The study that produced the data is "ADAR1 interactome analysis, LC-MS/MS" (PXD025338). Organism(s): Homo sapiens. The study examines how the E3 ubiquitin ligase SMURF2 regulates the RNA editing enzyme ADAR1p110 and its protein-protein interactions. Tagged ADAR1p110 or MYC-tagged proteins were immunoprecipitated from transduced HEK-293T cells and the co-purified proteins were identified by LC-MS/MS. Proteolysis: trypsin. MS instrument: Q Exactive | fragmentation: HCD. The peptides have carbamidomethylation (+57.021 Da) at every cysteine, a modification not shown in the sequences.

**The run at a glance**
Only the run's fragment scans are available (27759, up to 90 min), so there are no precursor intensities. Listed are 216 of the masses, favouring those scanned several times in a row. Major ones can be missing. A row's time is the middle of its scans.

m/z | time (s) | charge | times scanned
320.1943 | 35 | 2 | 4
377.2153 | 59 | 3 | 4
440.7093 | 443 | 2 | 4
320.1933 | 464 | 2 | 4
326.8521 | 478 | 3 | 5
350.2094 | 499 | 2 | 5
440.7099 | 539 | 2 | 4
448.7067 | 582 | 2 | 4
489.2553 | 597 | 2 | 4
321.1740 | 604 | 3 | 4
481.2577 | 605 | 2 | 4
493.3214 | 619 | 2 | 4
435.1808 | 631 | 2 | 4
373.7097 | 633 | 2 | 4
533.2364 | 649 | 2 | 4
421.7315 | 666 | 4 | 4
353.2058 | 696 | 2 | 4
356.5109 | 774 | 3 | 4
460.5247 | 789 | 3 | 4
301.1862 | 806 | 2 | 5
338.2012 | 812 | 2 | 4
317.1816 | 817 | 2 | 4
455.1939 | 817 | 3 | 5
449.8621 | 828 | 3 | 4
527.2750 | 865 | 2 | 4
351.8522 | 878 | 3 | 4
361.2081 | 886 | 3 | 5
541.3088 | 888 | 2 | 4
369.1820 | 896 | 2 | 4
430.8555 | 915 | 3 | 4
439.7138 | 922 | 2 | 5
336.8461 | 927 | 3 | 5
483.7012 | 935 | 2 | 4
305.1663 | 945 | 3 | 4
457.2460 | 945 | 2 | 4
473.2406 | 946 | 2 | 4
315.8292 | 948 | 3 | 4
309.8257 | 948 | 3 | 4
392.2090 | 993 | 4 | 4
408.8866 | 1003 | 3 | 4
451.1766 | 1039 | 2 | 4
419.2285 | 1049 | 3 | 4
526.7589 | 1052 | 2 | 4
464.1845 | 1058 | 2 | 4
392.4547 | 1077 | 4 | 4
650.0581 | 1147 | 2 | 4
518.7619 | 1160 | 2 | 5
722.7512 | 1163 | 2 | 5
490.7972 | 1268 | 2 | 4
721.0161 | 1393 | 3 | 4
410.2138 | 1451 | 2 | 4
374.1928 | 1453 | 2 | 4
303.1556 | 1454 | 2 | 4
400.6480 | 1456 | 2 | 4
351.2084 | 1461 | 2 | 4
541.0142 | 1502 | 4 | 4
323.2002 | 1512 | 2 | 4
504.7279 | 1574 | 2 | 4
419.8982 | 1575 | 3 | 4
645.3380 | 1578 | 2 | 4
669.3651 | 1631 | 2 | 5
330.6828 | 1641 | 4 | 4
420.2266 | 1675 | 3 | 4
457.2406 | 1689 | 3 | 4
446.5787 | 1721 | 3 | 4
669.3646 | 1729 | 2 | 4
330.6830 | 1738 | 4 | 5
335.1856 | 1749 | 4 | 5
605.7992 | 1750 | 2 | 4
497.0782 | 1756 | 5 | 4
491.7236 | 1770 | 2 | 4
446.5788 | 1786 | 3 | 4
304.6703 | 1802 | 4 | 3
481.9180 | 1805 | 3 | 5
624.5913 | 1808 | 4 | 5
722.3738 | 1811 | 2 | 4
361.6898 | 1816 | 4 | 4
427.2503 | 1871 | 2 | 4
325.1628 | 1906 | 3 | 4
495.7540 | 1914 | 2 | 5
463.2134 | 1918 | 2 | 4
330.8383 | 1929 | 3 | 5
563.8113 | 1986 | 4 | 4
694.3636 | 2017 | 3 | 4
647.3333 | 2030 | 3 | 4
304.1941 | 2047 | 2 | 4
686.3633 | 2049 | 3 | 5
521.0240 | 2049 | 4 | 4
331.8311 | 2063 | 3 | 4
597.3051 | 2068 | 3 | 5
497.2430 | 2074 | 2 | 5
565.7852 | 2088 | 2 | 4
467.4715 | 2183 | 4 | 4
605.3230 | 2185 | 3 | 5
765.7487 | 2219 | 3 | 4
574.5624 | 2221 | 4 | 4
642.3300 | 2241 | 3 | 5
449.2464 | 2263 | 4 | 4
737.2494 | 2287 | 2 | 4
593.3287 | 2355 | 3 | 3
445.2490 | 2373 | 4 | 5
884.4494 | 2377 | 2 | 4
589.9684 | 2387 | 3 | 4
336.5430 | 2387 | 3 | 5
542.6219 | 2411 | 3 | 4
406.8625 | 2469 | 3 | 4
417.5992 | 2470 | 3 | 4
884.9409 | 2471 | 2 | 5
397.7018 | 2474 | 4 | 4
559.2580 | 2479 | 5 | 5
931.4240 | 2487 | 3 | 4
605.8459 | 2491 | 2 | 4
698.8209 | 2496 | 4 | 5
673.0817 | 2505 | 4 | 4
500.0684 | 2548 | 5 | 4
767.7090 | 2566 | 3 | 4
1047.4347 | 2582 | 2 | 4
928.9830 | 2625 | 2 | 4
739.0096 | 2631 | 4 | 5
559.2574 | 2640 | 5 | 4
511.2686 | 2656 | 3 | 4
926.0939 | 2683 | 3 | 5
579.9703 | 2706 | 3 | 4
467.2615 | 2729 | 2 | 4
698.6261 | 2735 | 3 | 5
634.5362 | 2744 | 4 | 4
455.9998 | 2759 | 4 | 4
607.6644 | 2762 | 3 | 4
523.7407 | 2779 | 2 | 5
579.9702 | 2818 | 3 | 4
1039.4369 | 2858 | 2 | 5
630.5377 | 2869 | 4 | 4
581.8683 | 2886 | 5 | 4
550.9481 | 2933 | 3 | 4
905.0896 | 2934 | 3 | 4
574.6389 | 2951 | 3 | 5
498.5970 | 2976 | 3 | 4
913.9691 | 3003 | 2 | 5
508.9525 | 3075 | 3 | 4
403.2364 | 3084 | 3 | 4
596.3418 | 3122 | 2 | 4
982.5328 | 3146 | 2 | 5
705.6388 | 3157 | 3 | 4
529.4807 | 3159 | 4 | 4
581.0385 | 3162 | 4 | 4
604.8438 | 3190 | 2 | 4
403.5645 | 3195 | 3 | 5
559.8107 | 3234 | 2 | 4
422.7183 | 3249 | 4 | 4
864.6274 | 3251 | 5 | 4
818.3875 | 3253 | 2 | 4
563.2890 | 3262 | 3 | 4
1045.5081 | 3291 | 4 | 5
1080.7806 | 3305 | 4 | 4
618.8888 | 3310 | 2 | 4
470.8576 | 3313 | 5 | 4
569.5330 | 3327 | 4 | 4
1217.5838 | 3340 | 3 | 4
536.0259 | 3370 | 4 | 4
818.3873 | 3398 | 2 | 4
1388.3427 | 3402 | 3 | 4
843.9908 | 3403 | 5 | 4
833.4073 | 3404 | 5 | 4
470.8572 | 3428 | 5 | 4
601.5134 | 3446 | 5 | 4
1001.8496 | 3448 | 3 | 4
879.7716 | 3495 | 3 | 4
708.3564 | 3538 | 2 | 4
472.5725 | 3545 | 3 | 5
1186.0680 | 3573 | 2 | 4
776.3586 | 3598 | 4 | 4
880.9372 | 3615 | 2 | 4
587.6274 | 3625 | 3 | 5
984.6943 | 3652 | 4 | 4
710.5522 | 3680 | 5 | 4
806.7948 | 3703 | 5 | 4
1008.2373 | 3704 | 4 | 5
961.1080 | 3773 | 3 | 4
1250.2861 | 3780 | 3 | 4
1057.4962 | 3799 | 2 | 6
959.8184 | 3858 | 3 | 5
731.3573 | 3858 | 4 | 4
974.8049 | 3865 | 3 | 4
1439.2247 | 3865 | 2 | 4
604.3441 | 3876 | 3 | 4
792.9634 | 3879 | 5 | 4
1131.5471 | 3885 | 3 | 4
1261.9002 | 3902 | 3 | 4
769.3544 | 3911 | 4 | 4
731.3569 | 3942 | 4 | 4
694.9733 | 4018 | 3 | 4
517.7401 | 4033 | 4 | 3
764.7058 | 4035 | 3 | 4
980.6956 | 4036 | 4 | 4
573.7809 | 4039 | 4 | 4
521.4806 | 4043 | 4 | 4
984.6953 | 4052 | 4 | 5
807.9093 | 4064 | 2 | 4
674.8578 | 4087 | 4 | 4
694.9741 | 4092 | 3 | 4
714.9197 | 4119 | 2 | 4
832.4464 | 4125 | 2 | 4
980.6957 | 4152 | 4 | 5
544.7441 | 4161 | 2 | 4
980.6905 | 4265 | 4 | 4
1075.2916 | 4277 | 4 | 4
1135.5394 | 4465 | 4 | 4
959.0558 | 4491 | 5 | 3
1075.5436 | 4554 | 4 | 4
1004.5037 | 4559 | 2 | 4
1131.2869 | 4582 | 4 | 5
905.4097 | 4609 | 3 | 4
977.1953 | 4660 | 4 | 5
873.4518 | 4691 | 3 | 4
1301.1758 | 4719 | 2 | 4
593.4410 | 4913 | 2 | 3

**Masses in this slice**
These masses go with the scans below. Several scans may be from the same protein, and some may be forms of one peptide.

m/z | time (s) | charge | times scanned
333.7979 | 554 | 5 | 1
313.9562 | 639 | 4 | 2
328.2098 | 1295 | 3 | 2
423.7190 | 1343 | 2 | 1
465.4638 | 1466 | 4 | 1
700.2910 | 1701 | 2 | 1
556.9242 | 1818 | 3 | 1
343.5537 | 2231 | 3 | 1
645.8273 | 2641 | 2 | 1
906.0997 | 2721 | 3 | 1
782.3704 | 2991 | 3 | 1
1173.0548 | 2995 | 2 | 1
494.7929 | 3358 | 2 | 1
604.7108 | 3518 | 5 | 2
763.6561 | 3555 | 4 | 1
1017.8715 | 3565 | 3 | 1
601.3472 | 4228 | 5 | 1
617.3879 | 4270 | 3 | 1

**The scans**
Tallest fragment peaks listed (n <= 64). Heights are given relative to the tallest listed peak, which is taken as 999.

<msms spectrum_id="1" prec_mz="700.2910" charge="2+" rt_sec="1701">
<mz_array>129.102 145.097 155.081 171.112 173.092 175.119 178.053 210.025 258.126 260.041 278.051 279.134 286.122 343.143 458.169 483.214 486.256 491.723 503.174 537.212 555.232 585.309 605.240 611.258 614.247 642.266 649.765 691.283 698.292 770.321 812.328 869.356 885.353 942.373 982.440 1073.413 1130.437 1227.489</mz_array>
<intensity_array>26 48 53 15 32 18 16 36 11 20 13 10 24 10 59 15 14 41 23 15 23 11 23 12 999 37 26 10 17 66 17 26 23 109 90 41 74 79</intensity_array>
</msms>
Peptide candidates:
1. TAPGMGDQSGCYR | near certain, 99%
Source protein: RNA-binding protein 4 (RBM4, Q9BWF3) (or a close relative)
Interpreted peaks: {"145.097": "a2", "155.081": "b2-H2O", "173.092": "b2", "175.119": "y1", "286.122": "internal PGM", "343.143": "internal PGMG", "458.169": "internal PGMGD", "537.212": "y9^2", "555.232": "y4", "605.240": "y11-H2O^2", "614.247": "y11^2", "642.266": "y5", "649.765": "y12^2", "691.283": "precursor-H2O^2", "770.321": "y6", "885.353": "y7", "942.373": "y8", "1073.413": "y9", "1130.437": "y10", "1227.489": "y11"}

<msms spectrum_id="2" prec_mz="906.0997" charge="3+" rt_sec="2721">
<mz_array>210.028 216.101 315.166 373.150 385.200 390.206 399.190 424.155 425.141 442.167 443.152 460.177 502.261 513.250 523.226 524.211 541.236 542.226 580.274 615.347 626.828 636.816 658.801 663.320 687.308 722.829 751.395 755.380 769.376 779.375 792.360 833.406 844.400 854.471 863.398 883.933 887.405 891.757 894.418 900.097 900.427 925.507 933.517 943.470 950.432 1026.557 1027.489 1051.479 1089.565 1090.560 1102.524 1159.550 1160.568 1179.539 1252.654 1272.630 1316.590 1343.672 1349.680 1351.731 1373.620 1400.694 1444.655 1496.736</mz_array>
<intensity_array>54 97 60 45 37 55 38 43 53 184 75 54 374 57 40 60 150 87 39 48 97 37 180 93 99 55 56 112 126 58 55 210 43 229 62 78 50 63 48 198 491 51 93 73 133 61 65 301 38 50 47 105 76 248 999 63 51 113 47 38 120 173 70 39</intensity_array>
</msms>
Peptide candidates:
1. NNRQPYAVSELAGHQTSAESWGTGR | near certain, 99%
Source protein: Large ribosomal subunit protein uL4 (RPL4, P36578)
Interpreted peaks: {"385.200": "b3", "390.206": "y4", "513.250": "b4", "580.274": "b10^2", "636.816": "b11^2", "658.801": "y12^2", "663.320": "y6", "687.308": "y13^2", "722.829": "y14^2", "769.376": "b14^2", "779.375": "y15^2", "792.360": "y7", "833.406": "b15^2", "844.400": "b7", "863.398": "y8", "883.933": "b16^2", "887.405": "y17^2", "900.097": "precursor-H2O^3", "900.427": "precursor-NH3^3", "943.470": "b8", "950.432": "y9", "1027.489": "b19^2", "1051.479": "y10", "1102.524": "y21^2", "1159.550": "b10", "1179.539": "y11", "1272.630": "b11", "1316.590": "y12", "1343.672": "b12", "1373.620": "y13", "1400.694": "b13", "1444.655": "y14"}

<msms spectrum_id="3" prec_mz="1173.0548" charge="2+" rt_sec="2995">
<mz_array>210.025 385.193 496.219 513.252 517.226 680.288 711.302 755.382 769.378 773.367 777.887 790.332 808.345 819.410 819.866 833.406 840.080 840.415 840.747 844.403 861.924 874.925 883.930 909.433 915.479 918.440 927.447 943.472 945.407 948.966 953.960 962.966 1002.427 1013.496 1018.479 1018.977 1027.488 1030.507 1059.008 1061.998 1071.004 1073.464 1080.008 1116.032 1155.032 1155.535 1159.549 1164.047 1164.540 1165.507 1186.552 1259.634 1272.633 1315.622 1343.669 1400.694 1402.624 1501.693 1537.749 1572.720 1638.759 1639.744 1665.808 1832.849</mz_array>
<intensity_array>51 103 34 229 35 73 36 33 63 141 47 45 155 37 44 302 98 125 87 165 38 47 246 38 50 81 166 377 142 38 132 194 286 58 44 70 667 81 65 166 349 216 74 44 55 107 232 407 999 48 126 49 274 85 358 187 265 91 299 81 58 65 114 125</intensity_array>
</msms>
Relative to scan 2, this peptide measures about 371.18 Da lighter. Recurring here: scan 2's b10, b11, b12, b13, b14^2, b15^2, b16^2 and b19^2. Moved by the same mass: that scan's y10 to 680.288 (y6 here), y11 to 808.345 (y7 here), y12 to 945.407 (y8 here), y13 to 1002.427 (y9 here), y14 to 1073.464 (y10 here).
Peptide candidates:
1. NNRQPYAVSELAGHQTSAESW | near certain, 99%
Source protein: Large ribosomal subunit protein uL4 (RPL4, P36578)
Interpreted peaks: {"385.193": "b3", "513.252": "b4", "680.288": "y6", "769.378": "b14^2", "773.367": "b6", "790.332": "y7-H2O", "808.345": "y7", "833.406": "b15^2", "844.403": "b7", "874.925": "b16-H2O^2", "883.930": "b16^2", "915.479": "a8", "918.440": "b17-H2O^2", "927.447": "b17^2", "943.472": "b8", "945.407": "y8", "953.960": "b18-H2O^2", "962.966": "b18^2", "1002.427": "y9", "1018.479": "b19-H2O^2", "1018.977": "b19-NH3^2", "1027.488": "b19^2", "1030.507": "b9", "1059.008": "y19^2", "1061.998": "b20-H2O^2", "1071.004": "b20^2", "1073.464": "y10", "1116.032": "y20^2", "1159.549": "b10", "1164.047": "precursor-H2O^2", "1164.540": "precursor-NH3^2", "1186.552": "y11", "1272.633": "b11", "1343.669": "b12", "1400.694": "b13", "1402.624": "y13", "1501.693": "y14", "1537.749": "b14", "1572.720": "y15", "1665.808": "b15", "1832.849": "y17"}

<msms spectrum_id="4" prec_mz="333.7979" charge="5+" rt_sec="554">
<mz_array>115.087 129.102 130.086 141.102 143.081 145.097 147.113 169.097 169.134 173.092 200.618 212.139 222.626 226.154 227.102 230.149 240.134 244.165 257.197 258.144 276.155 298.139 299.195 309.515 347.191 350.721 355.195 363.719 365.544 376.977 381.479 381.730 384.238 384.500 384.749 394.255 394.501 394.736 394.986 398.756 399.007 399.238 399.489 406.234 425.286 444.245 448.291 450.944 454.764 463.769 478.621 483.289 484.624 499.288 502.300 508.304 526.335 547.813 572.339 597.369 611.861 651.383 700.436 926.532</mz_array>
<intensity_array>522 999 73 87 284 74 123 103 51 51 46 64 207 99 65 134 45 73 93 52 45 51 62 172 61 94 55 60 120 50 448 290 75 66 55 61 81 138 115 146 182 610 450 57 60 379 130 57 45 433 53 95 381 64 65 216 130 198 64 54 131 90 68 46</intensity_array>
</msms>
Peptide candidates:
1. AAATKKPAPEKKPAEK | very likely, 90%
Source protein: Large ribosomal subunit protein uL4 (RPL4, P36578)
Interpreted peaks: {"115.087": "a2", "129.102": "y1-H2O", "130.086": "y1-NH3", "141.102": "internal PA-CO", "143.081": "b2", "145.097": "internal AT-CO", "147.113": "y1", "169.097": "internal PA", "173.092": "internal AT", "212.139": "internal TK-H2O", "222.626": "y4^2", "226.154": "internal KP", "227.102": "internal PE", "230.149": "internal TK", "257.197": "internal KK", "258.144": "y2-H2O", "276.155": "y2", "298.139": "internal APE", "309.515": "y8^3", "347.191": "y3", "350.721": "y6^2", "355.195": "internal PEK", "365.544": "y10^3", "406.234": "y7-H2O^2", "425.286": "internal KKPA", "444.245": "y4", "450.944": "y12^3", "454.764": "y8-H2O^2", "463.769": "y8^2", "483.289": "internal PEKK", "484.624": "y13^3", "499.288": "y9^2", "508.304": "y14^3", "547.813": "y10^2", "572.339": "y5", "611.861": "y11^2", "651.383": "b7-NH3", "700.436": "y6", "926.532": "y8"}

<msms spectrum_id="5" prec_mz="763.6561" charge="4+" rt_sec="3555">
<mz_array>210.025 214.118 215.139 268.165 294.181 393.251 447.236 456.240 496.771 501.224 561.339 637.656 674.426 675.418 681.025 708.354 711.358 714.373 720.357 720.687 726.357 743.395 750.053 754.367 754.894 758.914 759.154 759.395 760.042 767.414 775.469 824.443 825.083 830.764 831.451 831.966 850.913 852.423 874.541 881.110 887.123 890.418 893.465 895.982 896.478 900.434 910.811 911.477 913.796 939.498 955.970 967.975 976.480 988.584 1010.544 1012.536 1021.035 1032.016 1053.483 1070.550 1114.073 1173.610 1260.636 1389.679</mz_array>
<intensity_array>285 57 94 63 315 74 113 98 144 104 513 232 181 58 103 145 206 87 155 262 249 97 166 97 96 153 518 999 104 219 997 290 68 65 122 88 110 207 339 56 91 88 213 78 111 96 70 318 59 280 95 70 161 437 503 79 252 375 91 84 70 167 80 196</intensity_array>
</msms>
Peptide candidates:
1. (carb)-ACARPLISVYSEKGESSGKNVTLPAVFK | toss-up, 40%
2. something unlisted | toss-up, 60%
Source protein: Large ribosomal subunit protein uL4 (RPL4, P36578), if the peptide is right
Interpreted peaks: {"214.118": "internal NV", "215.139": "internal TL", "268.165": "internal PAV", "294.181": "y2", "393.251": "y3", "561.339": "y5", "674.426": "y6", "681.025": "y19^3", "758.914": "y15-NH3^2", "759.154": "precursor-H2O^4", "759.395": "precursor-NH3^4", "767.414": "y15^2", "775.469": "y7", "831.451": "y16^2", "874.541": "y8", "887.123": "b25^3", "895.982": "y17^2", "896.478": "y17^2 iso1", "939.498": "y18^2", "988.584": "y9", "1012.536": "y19-NH3^2", "1021.035": "y19^2", "1070.550": "y20^2", "1114.073": "y21^2"}

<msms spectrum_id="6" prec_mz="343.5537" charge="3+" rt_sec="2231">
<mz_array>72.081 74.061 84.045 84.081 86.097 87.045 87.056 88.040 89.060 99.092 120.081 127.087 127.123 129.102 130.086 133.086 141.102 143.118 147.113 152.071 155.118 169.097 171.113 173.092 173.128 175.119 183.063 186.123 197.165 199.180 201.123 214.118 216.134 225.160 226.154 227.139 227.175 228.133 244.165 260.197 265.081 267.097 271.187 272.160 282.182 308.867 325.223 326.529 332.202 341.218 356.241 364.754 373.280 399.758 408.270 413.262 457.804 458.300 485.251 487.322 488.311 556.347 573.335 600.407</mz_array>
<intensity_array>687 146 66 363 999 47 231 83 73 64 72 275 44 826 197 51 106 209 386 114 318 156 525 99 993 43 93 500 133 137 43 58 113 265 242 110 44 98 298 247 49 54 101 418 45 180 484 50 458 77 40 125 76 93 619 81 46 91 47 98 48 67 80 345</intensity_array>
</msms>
Peptide candidates:
1. NVSKLNILK | near certain, 99%
Source protein: Large ribosomal subunit protein uL4 (RPL4, P36578)
Interpreted peaks: {"72.081": "imm V", "74.061": "y1^2", "84.081": "imm K-NH3", "86.097": "imm L/I", "87.056": "a1", "129.102": "y1-H2O", "130.086": "y1-NH3", "147.113": "y1", "186.123": "a2", "214.118": "b2", "244.165": "y4^2", "260.197": "y2", "341.218": "internal LNI", "356.241": "y6-NH3^2", "364.754": "y6^2", "373.280": "y3", "399.758": "y7-NH3^2", "408.270": "y7^2", "457.804": "y8^2", "487.322": "y4", "600.407": "y5"}

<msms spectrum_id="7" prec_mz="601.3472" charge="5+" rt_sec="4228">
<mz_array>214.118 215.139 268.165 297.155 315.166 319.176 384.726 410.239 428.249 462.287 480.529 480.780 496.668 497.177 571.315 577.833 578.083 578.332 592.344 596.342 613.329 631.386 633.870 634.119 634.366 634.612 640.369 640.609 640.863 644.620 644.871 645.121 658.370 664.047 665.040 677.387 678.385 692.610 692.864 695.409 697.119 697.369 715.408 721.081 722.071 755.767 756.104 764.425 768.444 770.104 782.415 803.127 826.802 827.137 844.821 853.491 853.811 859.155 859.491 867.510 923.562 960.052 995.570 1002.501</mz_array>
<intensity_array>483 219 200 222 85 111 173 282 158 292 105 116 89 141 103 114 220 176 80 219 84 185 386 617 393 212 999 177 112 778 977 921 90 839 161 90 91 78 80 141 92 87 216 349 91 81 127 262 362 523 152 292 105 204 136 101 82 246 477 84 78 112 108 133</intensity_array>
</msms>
Peptide candidates:
1. NVTLPAVFK(carb)APIRPDIVNFVHTNLRK | toss-up, 40%
2. something unlisted | toss-up, 60%
Source protein: Large ribosomal subunit protein uL4 (RPL4, P36578), if the peptide is right
Interpreted peaks: {"214.118": "b2", "215.139": "internal TL", "268.165": "internal PAV", "297.155": "b3-H2O", "315.166": "b3", "319.176": "internal FK(carb)", "384.726": "y6^2", "410.239": "b4-H2O", "428.249": "b4", "578.332": "b6-H2O", "596.342": "b6", "631.386": "y5", "640.369": "y16^3", "664.047": "y17^3", "678.385": "b7-NH3", "695.409": "b7", "721.081": "y18^3", "768.444": "y6", "770.104": "y19^3", "803.127": "y20^3", "826.802": "y21^3", "827.137": "y21^3 iso1", "859.155": "y22^3", "859.491": "y22^3 iso1", "867.510": "y7", "960.052": "y16^2", "995.570": "y17^2"}

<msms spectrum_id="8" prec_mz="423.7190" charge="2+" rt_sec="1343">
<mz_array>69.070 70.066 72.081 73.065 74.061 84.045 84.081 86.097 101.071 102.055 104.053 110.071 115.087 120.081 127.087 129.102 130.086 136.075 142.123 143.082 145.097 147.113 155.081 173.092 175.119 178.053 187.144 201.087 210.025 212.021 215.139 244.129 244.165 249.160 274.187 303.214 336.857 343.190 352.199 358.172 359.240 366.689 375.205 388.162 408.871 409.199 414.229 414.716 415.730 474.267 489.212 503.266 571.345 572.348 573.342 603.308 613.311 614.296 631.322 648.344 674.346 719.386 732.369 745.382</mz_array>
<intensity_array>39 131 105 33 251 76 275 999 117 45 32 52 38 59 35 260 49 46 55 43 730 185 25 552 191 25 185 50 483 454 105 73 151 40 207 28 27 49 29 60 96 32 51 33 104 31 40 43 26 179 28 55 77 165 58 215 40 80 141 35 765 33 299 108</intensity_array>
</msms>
Peptide candidates:
1. TAAEDAIR | near certain, 99%
Source protein: RNA-binding protein 4 (RBM4, Q9BWF3) (or a close relative)
Interpreted peaks: {"74.061": "a1", "84.045": "imm E-H2O", "86.097": "imm L/I", "102.055": "imm E", "115.087": "internal AA-CO", "143.082": "internal AA", "145.097": "a2", "155.081": "b2-H2O", "173.092": "b2", "175.119": "y1", "201.087": "internal AE", "244.129": "b3", "359.240": "y3", "414.716": "precursor-H2O^2", "474.267": "y4", "603.308": "y5", "674.346": "y6", "745.382": "y7"}

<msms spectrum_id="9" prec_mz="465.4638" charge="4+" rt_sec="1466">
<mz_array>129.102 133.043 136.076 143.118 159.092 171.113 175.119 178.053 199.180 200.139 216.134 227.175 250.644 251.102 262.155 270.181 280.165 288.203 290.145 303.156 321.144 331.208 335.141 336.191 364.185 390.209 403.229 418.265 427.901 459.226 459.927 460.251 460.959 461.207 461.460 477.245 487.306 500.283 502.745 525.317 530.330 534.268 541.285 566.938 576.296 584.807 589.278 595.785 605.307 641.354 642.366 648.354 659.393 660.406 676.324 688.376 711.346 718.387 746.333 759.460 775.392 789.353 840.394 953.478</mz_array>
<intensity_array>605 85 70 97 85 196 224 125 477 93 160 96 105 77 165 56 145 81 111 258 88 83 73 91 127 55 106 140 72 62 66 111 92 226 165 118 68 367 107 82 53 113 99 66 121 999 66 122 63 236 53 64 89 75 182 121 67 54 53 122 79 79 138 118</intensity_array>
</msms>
Peptide candidates:
1. CGKEGHWSKECPIDR | near certain, 99%
Source protein: RNA-binding protein 4 (RBM4, Q9BWF3)
Interpreted peaks: {"133.043": "a1", "159.092": "imm W", "175.119": "y1", "250.644": "y4^2", "290.145": "y2", "335.141": "b6^2", "403.229": "y3", "459.226": "y7^2", "460.959": "precursor-H2O^4", "461.207": "precursor-NH3^4", "461.460": "precursor-NH3^4 iso1", "500.283": "y4", "502.745": "y8^2", "566.938": "y14^3", "595.785": "y9^2", "789.353": "y6"}

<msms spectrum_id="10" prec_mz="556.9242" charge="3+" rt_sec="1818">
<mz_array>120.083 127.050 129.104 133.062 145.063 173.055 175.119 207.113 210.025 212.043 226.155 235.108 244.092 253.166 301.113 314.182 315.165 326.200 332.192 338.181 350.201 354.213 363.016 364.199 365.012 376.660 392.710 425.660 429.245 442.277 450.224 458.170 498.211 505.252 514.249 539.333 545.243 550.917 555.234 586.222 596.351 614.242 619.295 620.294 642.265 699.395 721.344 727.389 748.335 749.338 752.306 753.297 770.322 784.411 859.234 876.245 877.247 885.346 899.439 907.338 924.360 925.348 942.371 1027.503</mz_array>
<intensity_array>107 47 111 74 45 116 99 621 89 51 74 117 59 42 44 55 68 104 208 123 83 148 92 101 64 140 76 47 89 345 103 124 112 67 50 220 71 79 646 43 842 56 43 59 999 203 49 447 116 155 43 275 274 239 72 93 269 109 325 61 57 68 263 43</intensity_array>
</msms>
Compared with scan 1, this peptide measures about 269.18 Da heavier. Recurring here: that scan's y1, y4, y5, y6, y7, y8 and y11^2. Shifted by that mass: scan 1's b2 to 442.277 (b4 here).
Peptide candidates:
1. LRTAPGMGDQSGCYR | near certain, 99%
Source protein: RNA-binding protein 4 (RBM4, Q9BWF3) (or a close relative)
Interpreted peaks: {"173.055": "internal GD", "175.119": "y1", "244.092": "internal DQ", "253.166": "b2-NH3", "301.113": "internal GDQ", "338.181": "y2", "354.213": "b3-NH3", "364.199": "b7^2", "376.660": "y6-H2O^2", "392.710": "b8^2", "442.277": "b4", "450.224": "b9^2", "458.170": "internal PGMGD", "498.211": "y3", "505.252": "b10-H2O^2", "514.249": "b10^2", "539.333": "b5", "550.917": "precursor-H2O^3", "555.234": "y4", "596.351": "b6", "614.242": "y11^2", "642.265": "y5", "699.395": "a7", "727.389": "b7", "752.306": "y6-H2O", "753.297": "y6-NH3", "770.322": "y6", "784.411": "b8", "885.346": "y7", "899.439": "b9", "924.360": "y8-H2O", "925.348": "y8-NH3", "942.371": "y8", "1027.503": "b10"}

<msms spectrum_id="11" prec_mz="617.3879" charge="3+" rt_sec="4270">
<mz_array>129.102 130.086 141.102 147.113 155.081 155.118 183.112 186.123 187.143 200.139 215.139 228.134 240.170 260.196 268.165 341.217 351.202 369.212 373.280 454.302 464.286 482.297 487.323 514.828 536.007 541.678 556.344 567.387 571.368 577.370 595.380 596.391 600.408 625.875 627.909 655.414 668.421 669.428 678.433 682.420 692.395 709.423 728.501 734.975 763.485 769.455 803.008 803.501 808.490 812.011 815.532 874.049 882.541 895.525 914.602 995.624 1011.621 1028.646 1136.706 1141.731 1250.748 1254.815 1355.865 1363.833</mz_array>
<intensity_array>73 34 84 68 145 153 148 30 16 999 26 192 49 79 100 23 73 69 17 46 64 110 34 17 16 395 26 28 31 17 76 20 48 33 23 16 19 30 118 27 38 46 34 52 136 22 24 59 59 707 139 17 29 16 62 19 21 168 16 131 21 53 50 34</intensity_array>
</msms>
Compared with scan 6, the neutral mass is about 821.50 Da heavier. Shared peaks include scan 6's y1, y2, y3, y4 and y5.
Peptide candidates:
1. NIPGITLLNVSKLNILK | near certain, 99%
Source protein: Large ribosomal subunit protein uL4 (RPL4, P36578)
Interpreted peaks: {"129.102": "y1-H2O", "130.086": "y1-NH3", "147.113": "y1", "155.081": "internal PG", "187.143": "y3^2", "200.139": "a2", "215.139": "internal IT", "228.134": "b2", "260.196": "y2", "268.165": "internal IPG", "341.217": "internal LLN", "369.212": "internal PGIT", "373.280": "y3", "454.302": "internal LNIL", "482.297": "internal PGITL", "487.323": "y4", "514.828": "y9^2", "541.678": "y15^3", "571.368": "y10^2", "595.380": "internal PGITLL", "600.408": "y5", "625.875": "b12^2", "627.909": "y11^2", "669.428": "y12-H2O^2", "678.433": "y12^2", "682.420": "b13^2", "692.395": "b7-NH3", "709.423": "b7", "728.501": "y6", "734.975": "y13^2", "763.485": "y14^2", "803.008": "y15-H2O^2", "803.501": "y15-NH3^2", "812.011": "y15^2", "815.532": "y7", "914.602": "y8", "1011.621": "y9-NH3", "1028.646": "y9", "1141.731": "y10", "1250.748": "b12", "1254.815": "y11", "1355.865": "y12", "1363.833": "b13"}

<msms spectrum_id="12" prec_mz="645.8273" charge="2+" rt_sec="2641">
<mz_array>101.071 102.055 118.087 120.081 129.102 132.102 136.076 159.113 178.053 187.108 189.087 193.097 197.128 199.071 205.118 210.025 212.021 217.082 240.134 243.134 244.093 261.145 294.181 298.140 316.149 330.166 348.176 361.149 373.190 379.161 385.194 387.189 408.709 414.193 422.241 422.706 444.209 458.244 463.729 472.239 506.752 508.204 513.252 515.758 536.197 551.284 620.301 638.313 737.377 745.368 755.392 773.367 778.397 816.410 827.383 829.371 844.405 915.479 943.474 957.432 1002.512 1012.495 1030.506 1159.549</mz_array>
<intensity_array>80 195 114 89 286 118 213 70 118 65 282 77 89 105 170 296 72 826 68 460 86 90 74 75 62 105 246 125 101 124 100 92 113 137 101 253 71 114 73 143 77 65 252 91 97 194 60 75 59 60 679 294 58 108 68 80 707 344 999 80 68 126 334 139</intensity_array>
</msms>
Against scan 3, the neutral mass is about 1054.45 Da lighter. Recurring here: that scan's b3, b4, b6, b7, b8, b9 and b10. Shifted by that mass: scan 3's y11 to 132.102 (y1 here), y13 to 348.176 (y3 here), y17 to 778.397 (y7 here).
Peptide candidates:
1. NNRQPYAVSEL | near certain, 99%
Source protein: Large ribosomal subunit protein uL4 (RPL4, P36578)
Interpreted peaks: {"101.071": "imm Q", "102.055": "imm E", "132.102": "y1", "136.076": "imm Y", "159.113": "internal VS-CO", "187.108": "internal VS", "189.087": "internal SE-CO", "199.071": "internal SE-H2O", "217.082": "internal SE", "243.134": "y2-H2O", "261.145": "y2", "298.140": "internal VSE-H2O", "316.149": "internal VSE", "330.166": "y3-H2O", "348.176": "y3", "385.194": "b3", "387.189": "b6^2", "414.193": "b7-NH3^2", "422.706": "b7^2", "463.729": "b8-NH3^2", "472.239": "b8^2", "506.752": "b9-H2O^2", "513.252": "b4", "515.758": "b9^2", "773.367": "b6", "778.397": "y7", "816.410": "a7", "827.383": "b7-NH3", "844.405": "b7", "915.479": "a8", "943.474": "b8", "1002.512": "a9", "1012.495": "b9-H2O", "1030.506": "b9", "1159.549": "b10"}

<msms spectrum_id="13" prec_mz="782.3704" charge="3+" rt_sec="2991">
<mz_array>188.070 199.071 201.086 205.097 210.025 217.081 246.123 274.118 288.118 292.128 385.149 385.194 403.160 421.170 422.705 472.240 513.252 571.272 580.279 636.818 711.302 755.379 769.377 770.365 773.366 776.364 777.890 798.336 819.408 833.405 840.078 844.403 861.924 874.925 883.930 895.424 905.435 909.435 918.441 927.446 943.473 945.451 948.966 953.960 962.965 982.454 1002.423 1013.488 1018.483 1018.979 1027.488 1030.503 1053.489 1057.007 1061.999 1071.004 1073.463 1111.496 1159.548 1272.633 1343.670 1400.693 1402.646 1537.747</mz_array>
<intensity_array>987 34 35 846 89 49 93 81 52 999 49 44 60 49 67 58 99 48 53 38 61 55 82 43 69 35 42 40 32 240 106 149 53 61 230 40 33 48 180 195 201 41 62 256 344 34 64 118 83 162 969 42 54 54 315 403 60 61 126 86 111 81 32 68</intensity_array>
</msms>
The same neutral mass as scan 3, in a different charge state and at about the same time. The peaks in common include that scan's b15^2, b16^2, b17^2, b18^2, b19^2, b20^2, y9 and y10.
Peptide candidates:
1. NNRQPYAVSELAGHQTSAESW | near certain, 99%
Source protein: Large ribosomal subunit protein uL4 (RPL4, P36578)
Interpreted peaks: {"199.071": "internal SE-H2O", "201.086": "internal AE", "205.097": "y1", "217.081": "internal SE", "274.118": "y2-H2O", "288.118": "internal SAE", "292.128": "y2", "385.194": "b3", "403.160": "y3-H2O", "421.170": "y3", "422.705": "b7^2", "472.240": "b8^2", "513.252": "b4", "571.272": "b10-H2O^2", "580.279": "b10^2", "636.818": "b11^2", "769.377": "b14^2", "773.366": "b6", "776.364": "precursor-H2O^3", "833.405": "b15^2", "844.403": "b7", "874.925": "b16-H2O^2", "883.930": "b16^2", "918.441": "b17-H2O^2", "927.446": "b17^2", "943.473": "b8", "953.960": "b18-H2O^2", "962.965": "b18^2", "1002.423": "y9", "1018.483": "b19-H2O^2", "1018.979": "b19-NH3^2", "1027.488": "b19^2", "1030.503": "b9", "1061.999": "b20-H2O^2", "1071.004": "b20^2", "1073.463": "y10", "1159.548": "b10", "1272.633": "b11", "1343.670": "b12", "1400.693": "b13", "1537.747": "b14"}

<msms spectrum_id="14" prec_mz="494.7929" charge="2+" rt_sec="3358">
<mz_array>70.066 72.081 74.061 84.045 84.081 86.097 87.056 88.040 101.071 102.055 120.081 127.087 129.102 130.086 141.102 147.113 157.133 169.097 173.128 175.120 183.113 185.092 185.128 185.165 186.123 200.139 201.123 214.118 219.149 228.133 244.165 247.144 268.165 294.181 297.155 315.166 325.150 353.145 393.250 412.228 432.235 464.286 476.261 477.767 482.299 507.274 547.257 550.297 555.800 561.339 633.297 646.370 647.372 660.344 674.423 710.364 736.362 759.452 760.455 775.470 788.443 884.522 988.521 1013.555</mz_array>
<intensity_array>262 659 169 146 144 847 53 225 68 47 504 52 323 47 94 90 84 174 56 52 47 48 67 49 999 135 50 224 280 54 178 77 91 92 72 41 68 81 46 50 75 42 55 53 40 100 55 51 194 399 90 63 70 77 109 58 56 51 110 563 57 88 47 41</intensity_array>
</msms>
Peptide candidates:
1. NVTLPAVFK | near certain, 99%
Source protein: Large ribosomal subunit protein uL4 (RPL4, P36578)
Interpreted peaks: {"70.066": "imm P", "72.081": "imm V", "74.061": "imm T", "84.081": "imm K-NH3", "86.097": "imm L/I", "87.056": "a1", "120.081": "imm F", "129.102": "y1-H2O", "130.086": "y1-NH3", "141.102": "internal PA-CO", "147.113": "y1", "169.097": "internal PA", "173.128": "internal VT-CO", "183.113": "internal VT-H2O", "186.123": "a2", "201.123": "internal VT", "214.118": "b2", "219.149": "internal VF-CO", "247.144": "internal VF", "268.165": "internal PAV", "294.181": "y2", "297.155": "b3-H2O", "315.166": "b3", "393.250": "y3", "464.286": "y4", "561.339": "y5", "674.423": "y6", "775.470": "y7"}

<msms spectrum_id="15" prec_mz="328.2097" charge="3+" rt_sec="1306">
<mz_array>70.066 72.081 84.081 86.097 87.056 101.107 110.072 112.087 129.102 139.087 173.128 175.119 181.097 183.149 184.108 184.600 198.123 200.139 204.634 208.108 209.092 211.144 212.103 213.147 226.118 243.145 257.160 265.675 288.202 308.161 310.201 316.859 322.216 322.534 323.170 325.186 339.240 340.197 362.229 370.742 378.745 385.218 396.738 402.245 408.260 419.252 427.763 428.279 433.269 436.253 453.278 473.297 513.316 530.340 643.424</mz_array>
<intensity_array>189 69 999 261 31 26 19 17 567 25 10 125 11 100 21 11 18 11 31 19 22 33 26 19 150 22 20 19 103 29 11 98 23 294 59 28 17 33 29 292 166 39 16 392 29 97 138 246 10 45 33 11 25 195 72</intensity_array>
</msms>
Peptide candidates:
1. KNPLKNLR | near certain, 99%
Source protein: Large ribosomal subunit protein uL4 (RPL4, P36578)
Interpreted peaks: {"70.066": "imm P", "84.081": "imm K-NH3", "86.097": "imm L/I", "87.056": "imm N", "101.107": "a1", "112.087": "imm R-NH3", "175.119": "y1", "183.149": "internal PL-CO", "184.108": "internal NP-CO", "211.144": "internal PL", "212.103": "internal NP", "226.118": "b2-NH3", "243.145": "b2", "257.160": "y4-NH3^2", "265.675": "y4^2", "288.202": "y2", "322.216": "y5^2", "322.534": "precursor-NH3^3", "323.170": "b3-NH3", "325.186": "internal NPL", "339.240": "internal PLK", "340.197": "b3", "362.229": "y6-NH3^2", "370.742": "y6^2", "385.218": "y3-NH3", "402.245": "y3", "419.252": "y7-NH3^2", "427.763": "y7^2", "436.253": "b4-NH3", "453.278": "b4", "513.316": "y4-NH3", "530.340": "y4", "643.424": "y5"}

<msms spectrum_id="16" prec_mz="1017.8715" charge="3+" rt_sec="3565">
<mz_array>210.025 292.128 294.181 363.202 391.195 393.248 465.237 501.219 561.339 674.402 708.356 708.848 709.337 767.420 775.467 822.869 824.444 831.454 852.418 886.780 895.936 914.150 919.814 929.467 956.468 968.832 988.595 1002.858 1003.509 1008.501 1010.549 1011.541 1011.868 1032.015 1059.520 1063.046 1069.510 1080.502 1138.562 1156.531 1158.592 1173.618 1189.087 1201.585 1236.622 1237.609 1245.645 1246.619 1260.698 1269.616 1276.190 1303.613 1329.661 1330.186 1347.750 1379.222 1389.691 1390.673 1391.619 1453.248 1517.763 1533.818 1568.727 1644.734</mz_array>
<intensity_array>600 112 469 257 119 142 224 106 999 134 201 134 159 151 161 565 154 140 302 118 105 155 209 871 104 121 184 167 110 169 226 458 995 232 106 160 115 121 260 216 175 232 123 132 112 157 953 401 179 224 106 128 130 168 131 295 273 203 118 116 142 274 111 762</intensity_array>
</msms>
Peptide candidates: unknown

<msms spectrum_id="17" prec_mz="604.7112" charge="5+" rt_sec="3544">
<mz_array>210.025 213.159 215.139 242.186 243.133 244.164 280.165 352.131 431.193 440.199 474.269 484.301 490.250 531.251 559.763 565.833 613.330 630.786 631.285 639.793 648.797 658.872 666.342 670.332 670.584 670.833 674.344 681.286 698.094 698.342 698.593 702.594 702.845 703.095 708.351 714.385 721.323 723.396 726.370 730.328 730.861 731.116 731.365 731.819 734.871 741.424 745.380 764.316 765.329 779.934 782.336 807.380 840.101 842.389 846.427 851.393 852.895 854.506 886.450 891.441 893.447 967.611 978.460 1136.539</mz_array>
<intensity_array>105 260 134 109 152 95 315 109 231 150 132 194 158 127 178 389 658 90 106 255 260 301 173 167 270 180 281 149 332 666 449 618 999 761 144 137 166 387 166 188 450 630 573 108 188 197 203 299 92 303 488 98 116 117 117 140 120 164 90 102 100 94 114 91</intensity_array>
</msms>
Against scan 8, the neutral mass is about 2173.10 Da heavier. Recurring here: that scan's y4, y6 and y7.
Peptide candidates:
1. VLECDIIKNYGFVHIEDKTAAEDAIR | very likely, 90%
Source protein: RNA-binding protein 4 (RBM4, Q9BWF3) (or a close relative)
Interpreted peaks: {"213.159": "b2", "474.269": "y4", "490.250": "y13^3", "666.342": "y12^2", "674.344": "y6", "726.370": "y19^3", "734.871": "y13^2", "745.380": "y7", "840.101": "y22^3", "846.427": "y8", "886.450": "y16^2", "893.447": "y23^3"}

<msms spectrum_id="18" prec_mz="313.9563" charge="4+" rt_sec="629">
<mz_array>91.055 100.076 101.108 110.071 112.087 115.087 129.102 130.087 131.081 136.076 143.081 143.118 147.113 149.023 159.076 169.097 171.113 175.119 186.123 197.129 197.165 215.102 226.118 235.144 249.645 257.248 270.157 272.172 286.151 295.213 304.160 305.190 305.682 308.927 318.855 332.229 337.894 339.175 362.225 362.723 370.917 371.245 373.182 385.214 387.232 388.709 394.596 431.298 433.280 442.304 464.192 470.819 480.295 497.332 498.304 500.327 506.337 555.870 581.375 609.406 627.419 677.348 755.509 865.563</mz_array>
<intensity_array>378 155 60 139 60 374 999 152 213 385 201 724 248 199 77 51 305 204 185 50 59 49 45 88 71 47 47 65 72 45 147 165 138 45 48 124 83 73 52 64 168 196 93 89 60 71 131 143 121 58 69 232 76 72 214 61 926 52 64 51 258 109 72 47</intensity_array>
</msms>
Peptide candidates:
1. AAVAGKKPVVGKK | very likely, 90%
Source protein: Large ribosomal subunit protein uL4 (RPL4, P36578)
Interpreted peaks: {"101.108": "imm K", "115.087": "a2", "129.102": "y1-H2O", "130.087": "y1-NH3", "143.081": "b2", "147.113": "y1", "305.190": "b7-NH3^2", "332.229": "y3", "337.894": "y10^3", "362.225": "b8^2", "370.917": "y11^3", "394.596": "y12^3", "431.298": "y4", "442.304": "y8^2", "470.819": "y9^2", "480.295": "b6-H2O", "498.304": "b6", "506.337": "y10^2", "555.870": "y11^2", "627.419": "y6", "755.509": "y7"}

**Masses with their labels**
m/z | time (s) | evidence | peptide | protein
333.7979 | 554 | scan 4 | AAATKKPAPEKKPAEK | RPL4
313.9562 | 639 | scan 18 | AAVAGKKPVVGKK | RPL4
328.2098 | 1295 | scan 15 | KNPLKNLR | RPL4
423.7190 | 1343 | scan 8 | TAAEDAIR | RBM4 (or a close relative)
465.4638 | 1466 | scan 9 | CGKEGHWSKECPIDR | RBM4
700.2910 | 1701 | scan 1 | TAPGMGDQSGCYR | RBM4 (or a close relative)
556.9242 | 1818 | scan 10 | LRTAPGMGDQSGCYR | RBM4 (or a close relative)
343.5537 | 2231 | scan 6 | NVSKLNILK | RPL4
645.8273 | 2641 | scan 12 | NNRQPYAVSEL | RPL4
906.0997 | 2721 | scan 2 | NNRQPYAVSELAGHQTSAESWGTGR | RPL4
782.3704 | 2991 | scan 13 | NNRQPYAVSELAGHQTSAESW | RPL4
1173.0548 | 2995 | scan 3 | NNRQPYAVSELAGHQTSAESW | RPL4
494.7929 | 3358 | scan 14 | NVTLPAVFK | RPL4
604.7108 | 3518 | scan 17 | VLECDIIKNYGFVHIEDKTAAEDAIR | RBM4 (or a close relative)
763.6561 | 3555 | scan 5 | (carb)-ACARPLISVYSEKGESSGKNVTLPAVFK (only a guess) | RPL4, if the peptide is right
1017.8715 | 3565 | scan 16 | not assigned | -
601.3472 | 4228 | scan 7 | NVTLPAVFK(carb)APIRPDIVNFVHTNLRK (only a guess) | RPL4, if the peptide is right
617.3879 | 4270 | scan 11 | NIPGITLLNVSKLNILK | RPL4

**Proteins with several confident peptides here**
- Scans 1, 8, 9, 10 and 17: 5 peptides of RNA-binding protein 4 (RBM4, Q9BWF3). These scans cover residues 28-53 and 150-179 of its 364 residues. 4 of the peptides could also come from a close relative.
- Scans 2, 3, 4, 6, 11, 12, 13, 14, 15 and 18: 9 peptides of Large ribosomal subunit protein uL4 (RPL4, P36578). These scans cover residues 21-29, 47-71, 223-239, 316-323, 369-381 and 401-416 of its 427 residues. Scans 5 and 7 may belong here too.